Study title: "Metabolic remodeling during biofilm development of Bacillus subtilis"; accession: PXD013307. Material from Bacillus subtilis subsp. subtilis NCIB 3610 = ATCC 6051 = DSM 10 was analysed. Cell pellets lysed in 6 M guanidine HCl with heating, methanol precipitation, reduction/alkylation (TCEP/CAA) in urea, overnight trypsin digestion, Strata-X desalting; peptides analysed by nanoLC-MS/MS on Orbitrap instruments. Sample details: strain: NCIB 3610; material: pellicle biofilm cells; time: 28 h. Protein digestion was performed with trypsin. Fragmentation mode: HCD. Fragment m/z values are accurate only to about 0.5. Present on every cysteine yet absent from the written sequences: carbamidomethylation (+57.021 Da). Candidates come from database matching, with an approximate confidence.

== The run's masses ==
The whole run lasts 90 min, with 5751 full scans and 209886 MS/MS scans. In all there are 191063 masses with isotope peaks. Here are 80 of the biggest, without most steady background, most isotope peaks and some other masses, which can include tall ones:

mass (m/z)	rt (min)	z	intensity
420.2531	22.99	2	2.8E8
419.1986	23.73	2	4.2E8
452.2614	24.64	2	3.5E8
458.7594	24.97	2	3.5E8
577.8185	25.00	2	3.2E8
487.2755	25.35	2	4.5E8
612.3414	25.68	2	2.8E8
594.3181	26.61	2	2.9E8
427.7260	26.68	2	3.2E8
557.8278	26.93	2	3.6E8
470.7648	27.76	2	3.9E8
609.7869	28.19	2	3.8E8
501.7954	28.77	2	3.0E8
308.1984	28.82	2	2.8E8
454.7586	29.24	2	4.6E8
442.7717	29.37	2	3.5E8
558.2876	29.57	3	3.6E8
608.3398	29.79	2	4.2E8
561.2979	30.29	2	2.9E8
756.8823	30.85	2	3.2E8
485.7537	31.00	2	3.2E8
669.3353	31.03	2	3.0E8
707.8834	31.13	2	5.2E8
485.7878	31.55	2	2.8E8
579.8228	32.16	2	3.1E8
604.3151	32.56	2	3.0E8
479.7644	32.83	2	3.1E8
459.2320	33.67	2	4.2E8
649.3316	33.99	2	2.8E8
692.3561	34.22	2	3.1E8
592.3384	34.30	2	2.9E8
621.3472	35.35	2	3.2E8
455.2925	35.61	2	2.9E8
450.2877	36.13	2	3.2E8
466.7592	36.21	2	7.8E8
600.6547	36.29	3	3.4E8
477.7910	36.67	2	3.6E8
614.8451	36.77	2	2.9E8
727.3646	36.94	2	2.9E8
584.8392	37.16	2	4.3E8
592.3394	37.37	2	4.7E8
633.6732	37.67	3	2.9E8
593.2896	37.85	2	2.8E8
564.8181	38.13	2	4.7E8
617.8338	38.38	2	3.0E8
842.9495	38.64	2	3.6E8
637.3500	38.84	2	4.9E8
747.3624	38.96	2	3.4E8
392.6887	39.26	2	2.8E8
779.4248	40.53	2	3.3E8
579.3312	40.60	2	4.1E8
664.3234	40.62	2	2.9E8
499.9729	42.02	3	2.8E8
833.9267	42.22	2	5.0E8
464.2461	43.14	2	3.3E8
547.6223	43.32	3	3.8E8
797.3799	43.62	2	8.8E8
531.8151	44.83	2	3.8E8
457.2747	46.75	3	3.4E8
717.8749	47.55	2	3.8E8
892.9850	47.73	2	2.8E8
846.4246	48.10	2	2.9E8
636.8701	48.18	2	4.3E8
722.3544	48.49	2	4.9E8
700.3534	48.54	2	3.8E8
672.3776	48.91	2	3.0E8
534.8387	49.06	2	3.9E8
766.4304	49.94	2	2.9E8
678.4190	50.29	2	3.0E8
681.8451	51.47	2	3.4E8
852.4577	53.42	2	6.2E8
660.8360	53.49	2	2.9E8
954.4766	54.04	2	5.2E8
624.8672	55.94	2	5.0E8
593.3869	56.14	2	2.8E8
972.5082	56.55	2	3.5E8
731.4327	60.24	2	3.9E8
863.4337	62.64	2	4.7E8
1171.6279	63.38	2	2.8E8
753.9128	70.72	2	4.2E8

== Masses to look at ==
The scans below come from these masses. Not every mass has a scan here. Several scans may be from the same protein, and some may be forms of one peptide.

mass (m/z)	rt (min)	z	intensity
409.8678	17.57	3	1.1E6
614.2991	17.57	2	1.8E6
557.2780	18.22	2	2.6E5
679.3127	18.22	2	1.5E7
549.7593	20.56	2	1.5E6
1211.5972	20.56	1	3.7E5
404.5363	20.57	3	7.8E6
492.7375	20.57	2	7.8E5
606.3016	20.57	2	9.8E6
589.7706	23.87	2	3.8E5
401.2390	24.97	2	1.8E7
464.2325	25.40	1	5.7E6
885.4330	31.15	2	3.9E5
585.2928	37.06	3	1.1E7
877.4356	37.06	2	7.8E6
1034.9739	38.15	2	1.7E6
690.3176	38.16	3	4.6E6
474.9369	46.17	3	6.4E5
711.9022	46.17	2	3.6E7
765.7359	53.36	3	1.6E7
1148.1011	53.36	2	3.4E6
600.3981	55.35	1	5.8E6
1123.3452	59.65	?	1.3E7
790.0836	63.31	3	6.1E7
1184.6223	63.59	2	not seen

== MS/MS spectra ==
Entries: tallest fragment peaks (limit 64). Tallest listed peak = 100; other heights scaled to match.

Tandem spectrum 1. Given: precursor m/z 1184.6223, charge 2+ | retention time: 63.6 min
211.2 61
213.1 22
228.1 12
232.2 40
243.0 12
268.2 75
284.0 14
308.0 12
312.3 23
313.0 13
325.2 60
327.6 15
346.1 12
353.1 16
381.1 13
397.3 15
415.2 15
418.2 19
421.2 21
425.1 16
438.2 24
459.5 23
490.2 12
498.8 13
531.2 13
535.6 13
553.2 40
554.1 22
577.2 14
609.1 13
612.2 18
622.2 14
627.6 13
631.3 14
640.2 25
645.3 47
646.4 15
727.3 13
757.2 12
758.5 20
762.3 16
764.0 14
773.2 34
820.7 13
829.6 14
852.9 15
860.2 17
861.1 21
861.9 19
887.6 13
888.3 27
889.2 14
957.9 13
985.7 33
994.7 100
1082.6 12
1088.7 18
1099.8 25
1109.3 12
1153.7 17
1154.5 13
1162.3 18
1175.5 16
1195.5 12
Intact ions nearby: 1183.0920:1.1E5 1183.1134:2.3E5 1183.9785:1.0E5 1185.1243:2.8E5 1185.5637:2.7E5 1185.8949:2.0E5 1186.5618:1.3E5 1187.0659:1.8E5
Peaks accounted for:
  232.2 y2
  418.2 y3
  531.2 y4
  645.3 y5
  773.2 y6
  888.3 y7
  994.7 y17(2+)
  268.2 b3
  381.1 b4
  985.7 y17-18(2+)
  1099.8 y19(2+) or b11-18
  1175.5 prec-18(2+)
  646.4 y5 isotope
  889.2 y7 isotope
Match: GIPIPINLDSPYSIDQNLWGR
Est. probability: 0.99
Next best: nothing close
Protein: Argininosuccinate synthase (argG, O34347)

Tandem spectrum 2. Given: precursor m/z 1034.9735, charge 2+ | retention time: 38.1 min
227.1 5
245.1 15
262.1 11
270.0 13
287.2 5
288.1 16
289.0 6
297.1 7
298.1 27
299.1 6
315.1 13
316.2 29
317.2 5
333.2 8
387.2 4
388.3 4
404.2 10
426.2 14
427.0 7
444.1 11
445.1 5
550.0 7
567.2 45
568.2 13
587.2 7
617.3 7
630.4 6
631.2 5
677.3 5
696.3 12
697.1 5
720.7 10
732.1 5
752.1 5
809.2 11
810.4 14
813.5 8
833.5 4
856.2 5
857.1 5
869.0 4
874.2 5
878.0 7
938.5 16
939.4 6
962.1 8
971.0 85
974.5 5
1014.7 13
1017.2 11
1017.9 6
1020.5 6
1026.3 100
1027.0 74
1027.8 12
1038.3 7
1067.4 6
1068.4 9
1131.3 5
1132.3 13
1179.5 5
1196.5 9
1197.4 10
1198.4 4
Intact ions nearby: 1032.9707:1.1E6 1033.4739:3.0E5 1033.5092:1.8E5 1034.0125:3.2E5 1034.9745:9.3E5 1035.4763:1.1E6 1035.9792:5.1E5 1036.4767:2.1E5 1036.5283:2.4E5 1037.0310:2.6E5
Peaks accounted for:
  262.1 y2
  333.2 y3
  404.2 y4
  567.2 y5
  696.3 y6
  938.5 y8
  1067.4 y9
  1196.5 y10
  813.5 y13(2+)
  316.2 b2
  444.1 b3
  630.4 b4
  1131.3 b8
  245.1 y2-17
  315.1 y3-18
  387.2 y4-17
  1179.5 y10-17
  298.1 b2-18
  426.2 b3-18
  288.1 a2
  974.5 a7
  1026.3 prec-18(2+)
  1027.0 prec-17(2+)
  568.2 y5 isotope
  697.1 y6 isotope
  939.4 y8 isotope
Match: EWQWSREEEIEYAASR
Est. probability: 0.99
Next best: nothing close
Protein: Argininosuccinate synthase (argG, O34347)

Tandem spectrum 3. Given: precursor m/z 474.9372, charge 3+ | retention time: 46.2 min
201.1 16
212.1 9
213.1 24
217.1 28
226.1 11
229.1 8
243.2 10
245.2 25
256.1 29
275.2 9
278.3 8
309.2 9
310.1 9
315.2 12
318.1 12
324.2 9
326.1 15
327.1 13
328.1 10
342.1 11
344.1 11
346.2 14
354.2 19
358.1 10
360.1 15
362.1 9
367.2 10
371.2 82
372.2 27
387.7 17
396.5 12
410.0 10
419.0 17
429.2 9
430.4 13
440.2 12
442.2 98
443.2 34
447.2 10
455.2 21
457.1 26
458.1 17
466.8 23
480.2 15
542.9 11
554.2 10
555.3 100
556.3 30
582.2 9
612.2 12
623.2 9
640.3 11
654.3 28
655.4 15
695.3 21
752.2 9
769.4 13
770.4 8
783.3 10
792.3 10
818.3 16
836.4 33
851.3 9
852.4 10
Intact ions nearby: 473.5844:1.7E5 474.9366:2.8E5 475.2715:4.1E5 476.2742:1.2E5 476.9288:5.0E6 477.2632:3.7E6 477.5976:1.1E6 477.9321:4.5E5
Peaks accounted for:
  371.2 y3
  442.2 y4
  555.3 y5
  654.3 y6
  783.3 y7
  201.1 b2
  315.2 b3
  640.3 b6
  769.4 b7
  256.1 y2-18
  372.2 y3 isotope
  443.2 y4 isotope
  556.3 y5 isotope
  655.4 y6 isotope
  770.4 b7 isotope
Match: SLNPDLEVIAPVR
Est. probability: 0.99
Next best: nothing close
Protein: Argininosuccinate synthase (argG, O34347)

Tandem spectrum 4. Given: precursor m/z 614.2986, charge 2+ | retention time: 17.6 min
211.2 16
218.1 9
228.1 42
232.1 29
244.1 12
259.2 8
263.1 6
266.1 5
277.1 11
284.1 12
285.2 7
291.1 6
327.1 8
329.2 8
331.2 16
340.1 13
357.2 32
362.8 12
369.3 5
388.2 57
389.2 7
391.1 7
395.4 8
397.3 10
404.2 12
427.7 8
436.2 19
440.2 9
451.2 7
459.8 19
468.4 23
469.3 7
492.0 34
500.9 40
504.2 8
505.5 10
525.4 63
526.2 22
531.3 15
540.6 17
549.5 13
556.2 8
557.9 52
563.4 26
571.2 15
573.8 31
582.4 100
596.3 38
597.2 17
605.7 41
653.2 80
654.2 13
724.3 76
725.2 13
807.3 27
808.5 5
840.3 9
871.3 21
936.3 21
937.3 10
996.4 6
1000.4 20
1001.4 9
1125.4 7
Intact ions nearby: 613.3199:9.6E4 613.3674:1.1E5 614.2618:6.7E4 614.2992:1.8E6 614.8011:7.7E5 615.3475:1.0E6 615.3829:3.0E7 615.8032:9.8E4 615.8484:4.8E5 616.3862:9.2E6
Peaks accounted for:
  232.1 y2
  331.2 y3
  388.2 y4
  525.4 y5
  596.3 y6
  653.2 y7
  327.1 y7(2+)
  724.3 y8
  362.8 y8(2+)
  871.3 y9
  436.2 y9(2+)
  1000.4 y10
  500.9 y10(2+)
  557.9 y11(2+)
  228.1 b2
  357.2 b3
  504.2 b4
  840.3 b8
  996.4 b10
  211.2 b2-17
  340.1 b3-17
  329.2 a3
  605.7 prec-18(2+)
  389.2 y4 isotope
  526.2 y5 isotope
  597.2 y6 isotope
  654.2 y7 isotope
  725.2 y8 isotope
  1001.4 y10 isotope
Match: LNEM(ox)AGAHGVGR
Est. probability: 0.99
Next best: nothing close
Protein: Argininosuccinate synthase (argG, O34347)

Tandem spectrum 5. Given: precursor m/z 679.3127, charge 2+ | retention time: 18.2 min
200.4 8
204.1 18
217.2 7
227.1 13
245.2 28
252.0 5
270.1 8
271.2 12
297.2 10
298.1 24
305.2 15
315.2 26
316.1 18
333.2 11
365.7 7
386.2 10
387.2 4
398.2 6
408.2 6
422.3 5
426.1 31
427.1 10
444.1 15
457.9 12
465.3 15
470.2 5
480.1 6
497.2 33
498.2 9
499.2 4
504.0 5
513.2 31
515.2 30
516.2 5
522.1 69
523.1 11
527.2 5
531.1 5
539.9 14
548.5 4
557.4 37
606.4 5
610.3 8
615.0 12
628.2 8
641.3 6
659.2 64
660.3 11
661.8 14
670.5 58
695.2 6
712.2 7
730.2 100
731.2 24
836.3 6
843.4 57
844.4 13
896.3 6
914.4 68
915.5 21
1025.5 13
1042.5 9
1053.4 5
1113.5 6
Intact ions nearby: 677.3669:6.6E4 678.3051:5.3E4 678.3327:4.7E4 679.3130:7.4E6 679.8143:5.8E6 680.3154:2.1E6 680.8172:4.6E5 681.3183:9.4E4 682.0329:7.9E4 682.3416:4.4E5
Peaks accounted for:
  204.1 y2
  305.2 y3
  465.3 y4
  522.1 y5
  659.2 y6
  730.2 y7
  365.7 y7(2+)
  843.4 y8
  422.3 y8(2+)
  914.4 y9
  457.9 y9(2+)
  1042.5 y10
  1113.5 y11
  557.4 y11(2+)
  615.0 y12(2+)
  245.2 b2
  316.1 b3
  444.1 b4
  515.2 b5
  628.2 b6
  836.3 b8
  1053.4 b10
  527.2 b10(2+)
  641.3 y6-18
  712.2 y7-18
  896.3 y9-18
  227.1 b2-18
  298.1 b3-18
  426.1 b4-18
  497.2 b5-18
  610.3 b6-18
  217.2 a2
  1025.5 y10-17 or a10
  670.5 prec-18(2+)
  516.2 b5 isotope
  523.1 y5 isotope
  660.3 y6 isotope
  731.2 y7 isotope
  844.4 y8 isotope
  915.5 y9 isotope
Match: EDAQAIAHGCTGK
Est. probability: 0.99
Next best: nothing close
Protein: Argininosuccinate synthase (argG, O34347)

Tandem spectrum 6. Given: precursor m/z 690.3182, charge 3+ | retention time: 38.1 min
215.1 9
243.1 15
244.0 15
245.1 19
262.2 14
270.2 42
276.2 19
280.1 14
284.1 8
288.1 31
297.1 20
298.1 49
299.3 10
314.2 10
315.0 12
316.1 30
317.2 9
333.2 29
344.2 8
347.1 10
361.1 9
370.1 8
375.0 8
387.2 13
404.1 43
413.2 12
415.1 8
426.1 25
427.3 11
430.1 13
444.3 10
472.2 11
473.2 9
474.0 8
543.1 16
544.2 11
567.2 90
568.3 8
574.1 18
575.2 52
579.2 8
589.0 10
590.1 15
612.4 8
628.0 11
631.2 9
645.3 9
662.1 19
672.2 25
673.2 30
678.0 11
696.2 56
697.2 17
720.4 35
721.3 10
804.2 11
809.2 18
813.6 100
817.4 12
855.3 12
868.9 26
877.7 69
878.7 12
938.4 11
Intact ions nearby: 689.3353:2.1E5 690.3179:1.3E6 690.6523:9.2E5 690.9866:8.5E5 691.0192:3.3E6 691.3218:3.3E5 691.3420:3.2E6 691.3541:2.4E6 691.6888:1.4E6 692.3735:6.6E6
Same neutral mass as scan 2, in a different charge state and at about the same time. Shared peaks include that scan's b2, y2, y3, y4, y5, y6, y8 and y13(2+).
Peaks accounted for:
  262.2 y2
  333.2 y3
  404.1 y4
  567.2 y5
  696.2 y6
  809.2 y7
  938.4 y8
  720.4 y12(2+)
  813.6 y13(2+)
  877.7 y14(2+)
  316.1 b2
  244.0 y2-18
  245.1 y2-17
  298.1 b2-18
  426.1 b3-18
  855.3 b6-18
  288.1 a2
  568.3 y5 isotope
  697.2 y6 isotope
Match: EWQWSREEEIEYAASR
Est. probability: 0.99
Next best: nothing close
Protein: Argininosuccinate synthase (argG, O34347)

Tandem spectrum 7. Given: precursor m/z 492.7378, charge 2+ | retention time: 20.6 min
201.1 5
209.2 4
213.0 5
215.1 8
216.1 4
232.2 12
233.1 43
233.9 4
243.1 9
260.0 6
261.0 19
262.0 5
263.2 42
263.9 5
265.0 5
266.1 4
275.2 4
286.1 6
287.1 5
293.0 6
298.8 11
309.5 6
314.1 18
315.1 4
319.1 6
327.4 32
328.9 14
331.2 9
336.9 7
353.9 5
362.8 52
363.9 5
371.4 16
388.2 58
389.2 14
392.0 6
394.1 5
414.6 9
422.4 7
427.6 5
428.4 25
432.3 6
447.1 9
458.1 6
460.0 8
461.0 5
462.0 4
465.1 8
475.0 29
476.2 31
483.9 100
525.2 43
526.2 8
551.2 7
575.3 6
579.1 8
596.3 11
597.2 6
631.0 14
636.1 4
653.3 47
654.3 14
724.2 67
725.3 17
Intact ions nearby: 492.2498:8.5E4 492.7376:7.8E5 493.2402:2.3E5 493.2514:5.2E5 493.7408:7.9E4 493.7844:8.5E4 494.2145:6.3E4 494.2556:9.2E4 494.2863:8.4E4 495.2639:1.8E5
Against scan 4, the neutral mass is about 243.12 Da lighter. The peaks in common include that scan's y3, y4, y5, y6, y7, y7(2+), y8 and y8(2+). Shifted by that mass: that scan's b4 to 261.0 (b2 here), b8 to 597.2 (b6 here).
Peaks accounted for:
  232.2 y2
  331.2 y3
  388.2 y4
  525.2 y5
  263.2 y5(2+)
  596.3 y6
  298.8 y6(2+)
  653.3 y7
  327.4 y7(2+)
  724.2 y8
  362.8 y8(2+)
  428.4 y9(2+)
  261.0 b2
  597.2 b6
  215.1 y2-17
  243.1 b2-18
  314.1 b3-18
  579.1 b6-18
  233.1 a2
  483.9 prec-18(2+)
  526.2 y5 isotope
  725.3 y8 isotope
Match: EMAGAHGVGR
Est. probability: 0.99
Next best: nothing close
Protein: Argininosuccinate synthase (argG, O34347)

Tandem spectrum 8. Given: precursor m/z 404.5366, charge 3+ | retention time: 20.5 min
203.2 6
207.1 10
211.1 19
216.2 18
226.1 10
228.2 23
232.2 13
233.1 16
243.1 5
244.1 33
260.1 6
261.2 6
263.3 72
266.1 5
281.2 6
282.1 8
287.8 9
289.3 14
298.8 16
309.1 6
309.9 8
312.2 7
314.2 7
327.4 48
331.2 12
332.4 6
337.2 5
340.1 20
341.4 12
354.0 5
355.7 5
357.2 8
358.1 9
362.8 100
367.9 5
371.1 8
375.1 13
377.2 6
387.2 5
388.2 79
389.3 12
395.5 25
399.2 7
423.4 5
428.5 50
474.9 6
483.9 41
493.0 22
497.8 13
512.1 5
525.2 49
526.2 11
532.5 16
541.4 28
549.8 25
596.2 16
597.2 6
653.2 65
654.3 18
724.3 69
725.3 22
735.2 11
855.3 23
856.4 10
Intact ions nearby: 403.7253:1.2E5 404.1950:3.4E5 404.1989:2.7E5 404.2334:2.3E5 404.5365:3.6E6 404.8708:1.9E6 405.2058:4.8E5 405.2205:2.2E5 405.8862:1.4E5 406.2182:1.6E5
Relative to scan 4, the neutral mass is about 15.99 Da lighter. Shared peaks include scan 4's y3, y4, y5, y6, y7, y7(2+), y8 and y8(2+). Moved by the same mass, divided by the ion's charge: that scan's y9 to 855.3, y9(2+) to 428.5, y10(2+) to 493.0, y11(2+) to 549.8.
Peaks accounted for:
  232.2 y2
  331.2 y3
  388.2 y4
  525.2 y5
  263.3 y5(2+)
  596.2 y6
  298.8 y6(2+)
  653.2 y7
  327.4 y7(2+)
  724.3 y8
  362.8 y8(2+)
  855.3 y9
  428.5 y9(2+)
  493.0 y10(2+)
  549.8 y11(2+)
  228.2 b2
  357.2 b3
  314.2 y3-17
  371.1 y4-17
  211.1 b2-17
  340.1 b3-17
  389.3 y4 isotope
  526.2 y5 isotope
  597.2 y6 isotope
  654.3 y7 isotope
  725.3 y8 isotope
  856.4 y9 isotope
Match: LNEMAGAHGVGR
Est. probability: 0.99
Next best: nothing close
Protein: Argininosuccinate synthase (argG, O34347)

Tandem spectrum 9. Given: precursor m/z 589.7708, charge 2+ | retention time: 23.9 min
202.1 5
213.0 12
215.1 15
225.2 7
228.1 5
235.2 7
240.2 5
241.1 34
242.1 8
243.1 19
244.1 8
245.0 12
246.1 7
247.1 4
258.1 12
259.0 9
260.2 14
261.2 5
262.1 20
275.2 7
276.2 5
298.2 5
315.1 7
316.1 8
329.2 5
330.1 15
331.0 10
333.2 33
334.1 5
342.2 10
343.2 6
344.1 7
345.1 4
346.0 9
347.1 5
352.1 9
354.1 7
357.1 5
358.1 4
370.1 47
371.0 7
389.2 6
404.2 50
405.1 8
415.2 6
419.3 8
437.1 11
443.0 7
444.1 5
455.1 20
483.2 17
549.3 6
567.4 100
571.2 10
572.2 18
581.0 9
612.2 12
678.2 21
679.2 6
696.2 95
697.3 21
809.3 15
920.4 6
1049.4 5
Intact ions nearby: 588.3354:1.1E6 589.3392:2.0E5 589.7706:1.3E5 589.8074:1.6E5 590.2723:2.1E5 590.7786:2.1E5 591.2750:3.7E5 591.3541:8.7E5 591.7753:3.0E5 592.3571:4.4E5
Compared with scan 2, the neutral mass is about 890.41 Da lighter. Shared peaks include that scan's y2, y3, y4, y5 and y6.
Peaks accounted for:
  262.1 y2
  333.2 y3
  404.2 y4
  567.4 y5
  696.2 y6
  809.3 y7
  920.4 y8
  1049.4 y9
  259.0 b2
  370.1 b3
  483.2 b4
  612.2 b5
  245.0 y2-17
  315.1 y3-18
  316.1 y3-17
  549.3 y5-18
  678.2 y6-18
  241.1 b2-18
  352.1 b3-18
  342.2 a3
  455.1 a4
  581.0 prec-18(2+)
  371.0 b3 isotope
  405.1 y4 isotope
  697.3 y6 isotope
Match: EEE(-h2o)IEYAASR
Est. probability: 0.75
Next best: EE(-h2o)EIEYAASR (prob. 0.05); another sequence or form (prob. 0.20)
Protein: Argininosuccinate synthase (argG, O34347)

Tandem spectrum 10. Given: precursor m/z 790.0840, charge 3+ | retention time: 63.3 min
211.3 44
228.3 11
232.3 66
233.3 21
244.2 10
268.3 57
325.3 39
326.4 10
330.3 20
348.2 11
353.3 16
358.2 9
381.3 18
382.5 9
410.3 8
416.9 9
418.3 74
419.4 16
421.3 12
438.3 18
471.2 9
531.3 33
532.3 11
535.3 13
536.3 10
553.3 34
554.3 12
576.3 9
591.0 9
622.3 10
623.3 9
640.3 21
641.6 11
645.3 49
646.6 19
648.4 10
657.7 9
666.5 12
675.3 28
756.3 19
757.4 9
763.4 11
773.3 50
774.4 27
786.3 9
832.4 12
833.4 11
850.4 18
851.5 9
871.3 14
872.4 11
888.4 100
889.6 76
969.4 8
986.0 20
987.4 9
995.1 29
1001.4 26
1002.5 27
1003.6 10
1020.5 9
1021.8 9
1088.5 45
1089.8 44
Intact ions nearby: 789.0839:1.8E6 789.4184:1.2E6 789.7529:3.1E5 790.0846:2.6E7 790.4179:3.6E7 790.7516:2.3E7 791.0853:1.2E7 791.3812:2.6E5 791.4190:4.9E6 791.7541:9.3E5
Same neutral mass as scan 1, in a different charge state and at about the same time. The peaks in common include that scan's b4, y2, y3, y4, y5, y6 and y7.
Peaks accounted for:
  232.3 y2
  418.3 y3
  531.3 y4
  645.3 y5
  773.3 y6
  888.4 y7
  1001.4 y8
  1088.5 y9
  832.4 y14(2+)
  381.3 b4
  1020.5 b10
  756.3 y6-17
  675.3 y11(2+) or b13-18(2+)
  419.4 y3 isotope
  532.3 y4 isotope
  757.4 y6-17 isotope
  774.4 y6 isotope
Match: GIPIPINLDSPYSIDQNLWGR
Est. probability: 0.99
Next best: nothing close
Protein: Argininosuccinate synthase (argG, O34347)

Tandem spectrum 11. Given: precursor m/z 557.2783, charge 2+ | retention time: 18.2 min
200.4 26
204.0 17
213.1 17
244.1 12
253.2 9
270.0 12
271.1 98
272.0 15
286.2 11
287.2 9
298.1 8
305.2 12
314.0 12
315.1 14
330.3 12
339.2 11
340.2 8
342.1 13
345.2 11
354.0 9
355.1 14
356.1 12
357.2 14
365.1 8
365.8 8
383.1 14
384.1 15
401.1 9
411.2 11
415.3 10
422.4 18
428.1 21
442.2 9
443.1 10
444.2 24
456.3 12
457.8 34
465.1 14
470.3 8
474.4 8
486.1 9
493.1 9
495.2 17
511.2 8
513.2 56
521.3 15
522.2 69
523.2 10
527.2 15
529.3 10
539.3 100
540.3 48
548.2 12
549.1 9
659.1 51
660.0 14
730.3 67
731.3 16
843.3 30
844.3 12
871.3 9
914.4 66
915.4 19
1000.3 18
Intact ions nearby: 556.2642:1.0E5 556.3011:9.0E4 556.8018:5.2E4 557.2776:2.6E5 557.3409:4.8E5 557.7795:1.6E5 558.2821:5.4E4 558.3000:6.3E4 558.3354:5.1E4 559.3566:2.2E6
Against scan 5, this peptide measures about 244.07 Da lighter. The two peak together, so the shorter may have broken off the longer in the ion source. The peaks in common include that scan's y4, y5, y6, y7, y7(2+), y8, y9 and y9(2+). Shifted by that mass: scan 5's b5 to 271.1 (b3 here), b6 to 384.1 (b4 here).
Peaks accounted for:
  204.0 y2
  305.2 y3
  465.1 y4
  522.2 y5
  659.1 y6
  330.3 y6(2+)
  730.3 y7
  365.8 y7(2+)
  843.3 y8
  914.4 y9
  457.8 y9(2+)
  271.1 b3
  384.1 b4
  253.2 b3-18
  548.2 prec-18(2+)
  523.2 y5 isotope
  660.0 y6 isotope
  731.3 y7 isotope
  844.3 y8 isotope
  915.4 y9 isotope
Match: AQAIAHGCTGK
Est. probability: 0.99
Next best: nothing close
Protein: Argininosuccinate synthase (argG, O34347)

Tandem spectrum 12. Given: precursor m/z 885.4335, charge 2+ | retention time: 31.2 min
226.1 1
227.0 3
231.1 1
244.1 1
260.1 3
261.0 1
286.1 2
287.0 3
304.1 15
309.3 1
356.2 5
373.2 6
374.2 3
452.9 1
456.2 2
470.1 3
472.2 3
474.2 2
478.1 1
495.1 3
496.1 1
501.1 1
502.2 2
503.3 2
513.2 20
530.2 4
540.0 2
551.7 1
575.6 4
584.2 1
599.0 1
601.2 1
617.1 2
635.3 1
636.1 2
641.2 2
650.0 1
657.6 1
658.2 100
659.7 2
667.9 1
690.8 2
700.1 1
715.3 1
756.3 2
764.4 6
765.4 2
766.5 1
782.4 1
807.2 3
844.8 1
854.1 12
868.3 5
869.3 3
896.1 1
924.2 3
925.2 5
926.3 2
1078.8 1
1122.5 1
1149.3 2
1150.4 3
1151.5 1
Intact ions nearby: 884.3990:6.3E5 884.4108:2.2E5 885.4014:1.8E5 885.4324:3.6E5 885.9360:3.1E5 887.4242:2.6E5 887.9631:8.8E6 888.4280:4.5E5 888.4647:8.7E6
Peaks accounted for:
  260.1 y2
  474.2 y4
  472.2 b4
  764.4 b6
  924.2 b7
  1149.3 b10
  227.0 b2-17
  765.4 b6 isotope
Match: SREVYECPGAM(ox)TLIK
Est. probability: 0.99
Next best: nothing close
Protein: Argininosuccinate synthase (argG, O34347)

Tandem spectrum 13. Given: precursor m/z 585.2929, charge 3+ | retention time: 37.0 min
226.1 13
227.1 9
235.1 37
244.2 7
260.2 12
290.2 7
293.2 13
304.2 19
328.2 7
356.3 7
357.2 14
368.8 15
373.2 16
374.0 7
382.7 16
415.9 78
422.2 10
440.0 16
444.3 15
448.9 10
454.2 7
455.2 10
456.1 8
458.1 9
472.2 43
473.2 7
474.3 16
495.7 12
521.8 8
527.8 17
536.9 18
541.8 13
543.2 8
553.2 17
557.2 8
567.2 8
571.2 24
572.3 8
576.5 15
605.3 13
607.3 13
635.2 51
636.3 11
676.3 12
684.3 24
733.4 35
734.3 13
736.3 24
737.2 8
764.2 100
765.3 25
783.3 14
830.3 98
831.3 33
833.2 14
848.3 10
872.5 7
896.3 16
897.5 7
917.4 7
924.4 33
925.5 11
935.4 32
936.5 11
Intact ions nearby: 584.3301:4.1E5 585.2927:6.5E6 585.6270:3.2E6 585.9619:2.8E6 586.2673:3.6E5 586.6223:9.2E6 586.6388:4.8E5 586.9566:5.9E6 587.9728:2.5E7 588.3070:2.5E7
Against scan 12, this peptide measures about 16.00 Da lighter. Recurring here: scan 12's b4, b6, b7, y2 and y4.
Peaks accounted for:
  260.2 y2
  474.3 y4
  605.3 y5
  676.3 y6
  733.4 y7
  830.3 y8
  415.9 y8(2+)
  495.7 y9(2+)
  244.2 b2
  472.2 b4
  635.2 b5
  764.2 b6
  382.7 b6(2+)
  924.4 b7
  455.2 b4-17
  607.3 a5
  736.3 a6
  373.2 b3 or y3
  473.2 b4 isotope
  636.3 b5 isotope
  734.3 y7 isotope
  765.3 b6 isotope
  831.3 y8 isotope
  925.5 b7 isotope
Match: SREVYECPGAMTLIK
Est. probability: 0.99
Next best: nothing close
Protein: Argininosuccinate synthase (argG, O34347)

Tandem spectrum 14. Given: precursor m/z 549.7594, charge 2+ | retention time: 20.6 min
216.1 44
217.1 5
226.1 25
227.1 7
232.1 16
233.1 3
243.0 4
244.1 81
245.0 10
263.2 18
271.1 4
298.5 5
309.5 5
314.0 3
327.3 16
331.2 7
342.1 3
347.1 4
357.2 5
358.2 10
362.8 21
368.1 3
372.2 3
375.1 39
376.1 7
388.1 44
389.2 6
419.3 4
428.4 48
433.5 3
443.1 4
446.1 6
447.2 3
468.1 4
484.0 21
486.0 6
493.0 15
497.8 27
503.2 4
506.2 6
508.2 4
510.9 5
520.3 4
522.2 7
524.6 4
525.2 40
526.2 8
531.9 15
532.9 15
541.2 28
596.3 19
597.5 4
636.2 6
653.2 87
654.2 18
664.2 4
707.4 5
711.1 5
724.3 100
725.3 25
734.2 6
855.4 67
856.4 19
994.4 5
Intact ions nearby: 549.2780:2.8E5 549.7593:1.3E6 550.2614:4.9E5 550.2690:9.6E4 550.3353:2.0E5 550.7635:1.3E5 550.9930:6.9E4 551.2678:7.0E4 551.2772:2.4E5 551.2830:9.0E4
Compared with scan 8, this peptide measures about 113.08 Da lighter. The two peak together, so the shorter may have broken off the longer in the ion source. Recurring here: scan 8's y6, y7, y7(2+), y8, y8(2+), y9, y9(2+) and y10(2+). Shifted by that mass: that scan's b3 to 244.1 (b2 here).
Peaks accounted for:
  232.1 y2
  331.2 y3
  388.1 y4
  525.2 y5
  263.2 y5(2+)
  596.3 y6
  653.2 y7
  327.3 y7(2+)
  724.3 y8
  362.8 y8(2+)
  855.4 y9
  428.4 y9(2+)
  493.0 y10(2+)
  244.1 b2
  375.1 b3
  446.1 b4
  503.2 b5
  711.1 b7
  508.2 y5-17
  636.2 y7-17
  707.4 y8-17
  226.1 b2-18
  357.2 b3-18
  358.2 b3-17
  486.0 b5-17
  216.1 a2
  347.1 a3
  376.1 b3 isotope
  389.2 y4 isotope
  526.2 y5 isotope
  654.2 y7 isotope
  725.3 y8 isotope
  856.4 y9 isotope
Match: NEMAGAHGVGR
Est. probability: 0.99
Next best: nothing close
Protein: Argininosuccinate synthase (argG, O34347)

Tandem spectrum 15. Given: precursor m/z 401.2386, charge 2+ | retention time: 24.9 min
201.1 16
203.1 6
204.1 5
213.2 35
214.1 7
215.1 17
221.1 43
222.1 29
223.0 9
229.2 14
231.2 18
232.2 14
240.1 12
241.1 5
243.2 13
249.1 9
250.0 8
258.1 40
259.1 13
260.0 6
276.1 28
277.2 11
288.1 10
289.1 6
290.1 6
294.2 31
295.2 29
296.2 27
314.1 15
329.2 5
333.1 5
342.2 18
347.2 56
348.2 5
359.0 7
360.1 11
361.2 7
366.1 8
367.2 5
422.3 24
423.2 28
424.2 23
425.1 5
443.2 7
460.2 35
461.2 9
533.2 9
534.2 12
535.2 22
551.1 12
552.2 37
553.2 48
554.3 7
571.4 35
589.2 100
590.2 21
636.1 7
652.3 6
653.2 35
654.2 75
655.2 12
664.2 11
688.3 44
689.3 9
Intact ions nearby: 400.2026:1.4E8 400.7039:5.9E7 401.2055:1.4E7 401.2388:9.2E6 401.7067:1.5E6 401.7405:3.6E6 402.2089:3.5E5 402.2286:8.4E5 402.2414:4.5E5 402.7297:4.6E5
Peaks accounted for:
  276.1 y2
  347.2 y3
  460.2 y4
  589.2 y5
  688.3 y6
  213.2 b2
  342.2 b3
  329.2 y3-18
  443.2 y4-17
  314.1 a3
  461.2 y4 isotope
  590.2 y5 isotope
  689.3 y6 isotope
Match: LVEIAEK
Est. probability: 0.50
Next best: IVELAEK (prob. 0.50)
Protein: Argininosuccinate synthase (argG, O34347) (or a close relative)

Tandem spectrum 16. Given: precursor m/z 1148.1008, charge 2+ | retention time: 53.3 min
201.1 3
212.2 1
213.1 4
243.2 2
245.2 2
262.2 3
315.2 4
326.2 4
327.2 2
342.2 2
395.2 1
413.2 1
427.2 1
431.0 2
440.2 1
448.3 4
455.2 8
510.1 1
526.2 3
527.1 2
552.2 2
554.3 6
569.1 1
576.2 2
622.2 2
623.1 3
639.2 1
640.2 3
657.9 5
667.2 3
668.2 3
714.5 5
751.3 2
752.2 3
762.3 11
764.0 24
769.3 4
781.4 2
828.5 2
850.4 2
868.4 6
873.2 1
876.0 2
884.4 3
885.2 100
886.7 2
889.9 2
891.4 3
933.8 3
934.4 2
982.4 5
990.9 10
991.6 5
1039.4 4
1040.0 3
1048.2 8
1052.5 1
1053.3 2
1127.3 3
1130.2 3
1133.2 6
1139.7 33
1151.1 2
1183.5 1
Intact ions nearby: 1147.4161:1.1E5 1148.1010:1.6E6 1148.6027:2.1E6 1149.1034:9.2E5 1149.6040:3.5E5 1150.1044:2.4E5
Relative to scan 3, the neutral mass is about 872.40 Da heavier. The peaks in common include scan 3's b2, b3, b6 and b7.
Peaks accounted for:
  262.2 y2
  448.3 y3
  762.3 y5
  891.4 y6
  657.9 y10(2+)
  714.5 y11(2+)
  764.0 y12(2+)
  885.2 y14(2+)
  990.9 y16(2+)
  1048.2 y17(2+)
  201.1 b2
  315.2 b3
  640.2 b6
  769.3 b7
  868.4 b8
  395.2 b4-17
  623.1 b6-17
  752.2 b7-17
  850.4 b8-18
Match: SLNPDLEVIAPVREWQWSR
Est. probability: 0.99
Next best: nothing close
Protein: Argininosuccinate synthase (argG, O34347)

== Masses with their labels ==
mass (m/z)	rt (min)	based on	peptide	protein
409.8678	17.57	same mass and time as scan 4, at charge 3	LNEM(ox)AGAHGVGR	argG
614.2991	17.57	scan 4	LNEM(ox)AGAHGVGR	argG
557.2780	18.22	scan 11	AQAIAHGCTGK	argG
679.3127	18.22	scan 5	EDAQAIAHGCTGK	argG
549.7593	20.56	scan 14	NEMAGAHGVGR	argG
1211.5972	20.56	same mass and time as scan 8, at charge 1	LNEMAGAHGVGR	argG
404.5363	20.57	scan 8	LNEMAGAHGVGR	argG
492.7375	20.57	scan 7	EMAGAHGVGR	argG
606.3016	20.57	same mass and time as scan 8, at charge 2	LNEMAGAHGVGR	argG
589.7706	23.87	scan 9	EEE(-h2o)IEYAASR (site uncertain)	argG
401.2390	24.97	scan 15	LVEIAEK (I or L uncertain)	argG (or a close relative)
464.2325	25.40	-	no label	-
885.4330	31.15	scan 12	SREVYECPGAM(ox)TLIK	argG
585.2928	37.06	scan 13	SREVYECPGAMTLIK	argG
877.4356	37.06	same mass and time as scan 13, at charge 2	SREVYECPGAMTLIK	argG
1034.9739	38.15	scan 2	EWQWSREEEIEYAASR	argG
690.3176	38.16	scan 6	EWQWSREEEIEYAASR	argG
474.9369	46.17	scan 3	SLNPDLEVIAPVR	argG
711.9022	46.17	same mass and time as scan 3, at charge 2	SLNPDLEVIAPVR	argG
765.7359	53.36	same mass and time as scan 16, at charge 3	SLNPDLEVIAPVREWQWSR	argG
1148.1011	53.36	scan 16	SLNPDLEVIAPVREWQWSR	argG
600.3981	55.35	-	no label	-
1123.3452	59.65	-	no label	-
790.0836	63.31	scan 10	GIPIPINLDSPYSIDQNLWGR	argG
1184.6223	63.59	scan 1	GIPIPINLDSPYSIDQNLWGR	argG

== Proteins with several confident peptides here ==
- Scans 1, 2, 3, 4, 5, 6, 7, 8, 9, 10, 11, 12, 13, 14, 15 and 16: 12 peptides of Argininosuccinate synthase (argG, O34347). These scans cover residues 102-121, 134-183, 244-255 and 268-282 of its 403 residues. 1 of the peptides could also come from a close relative.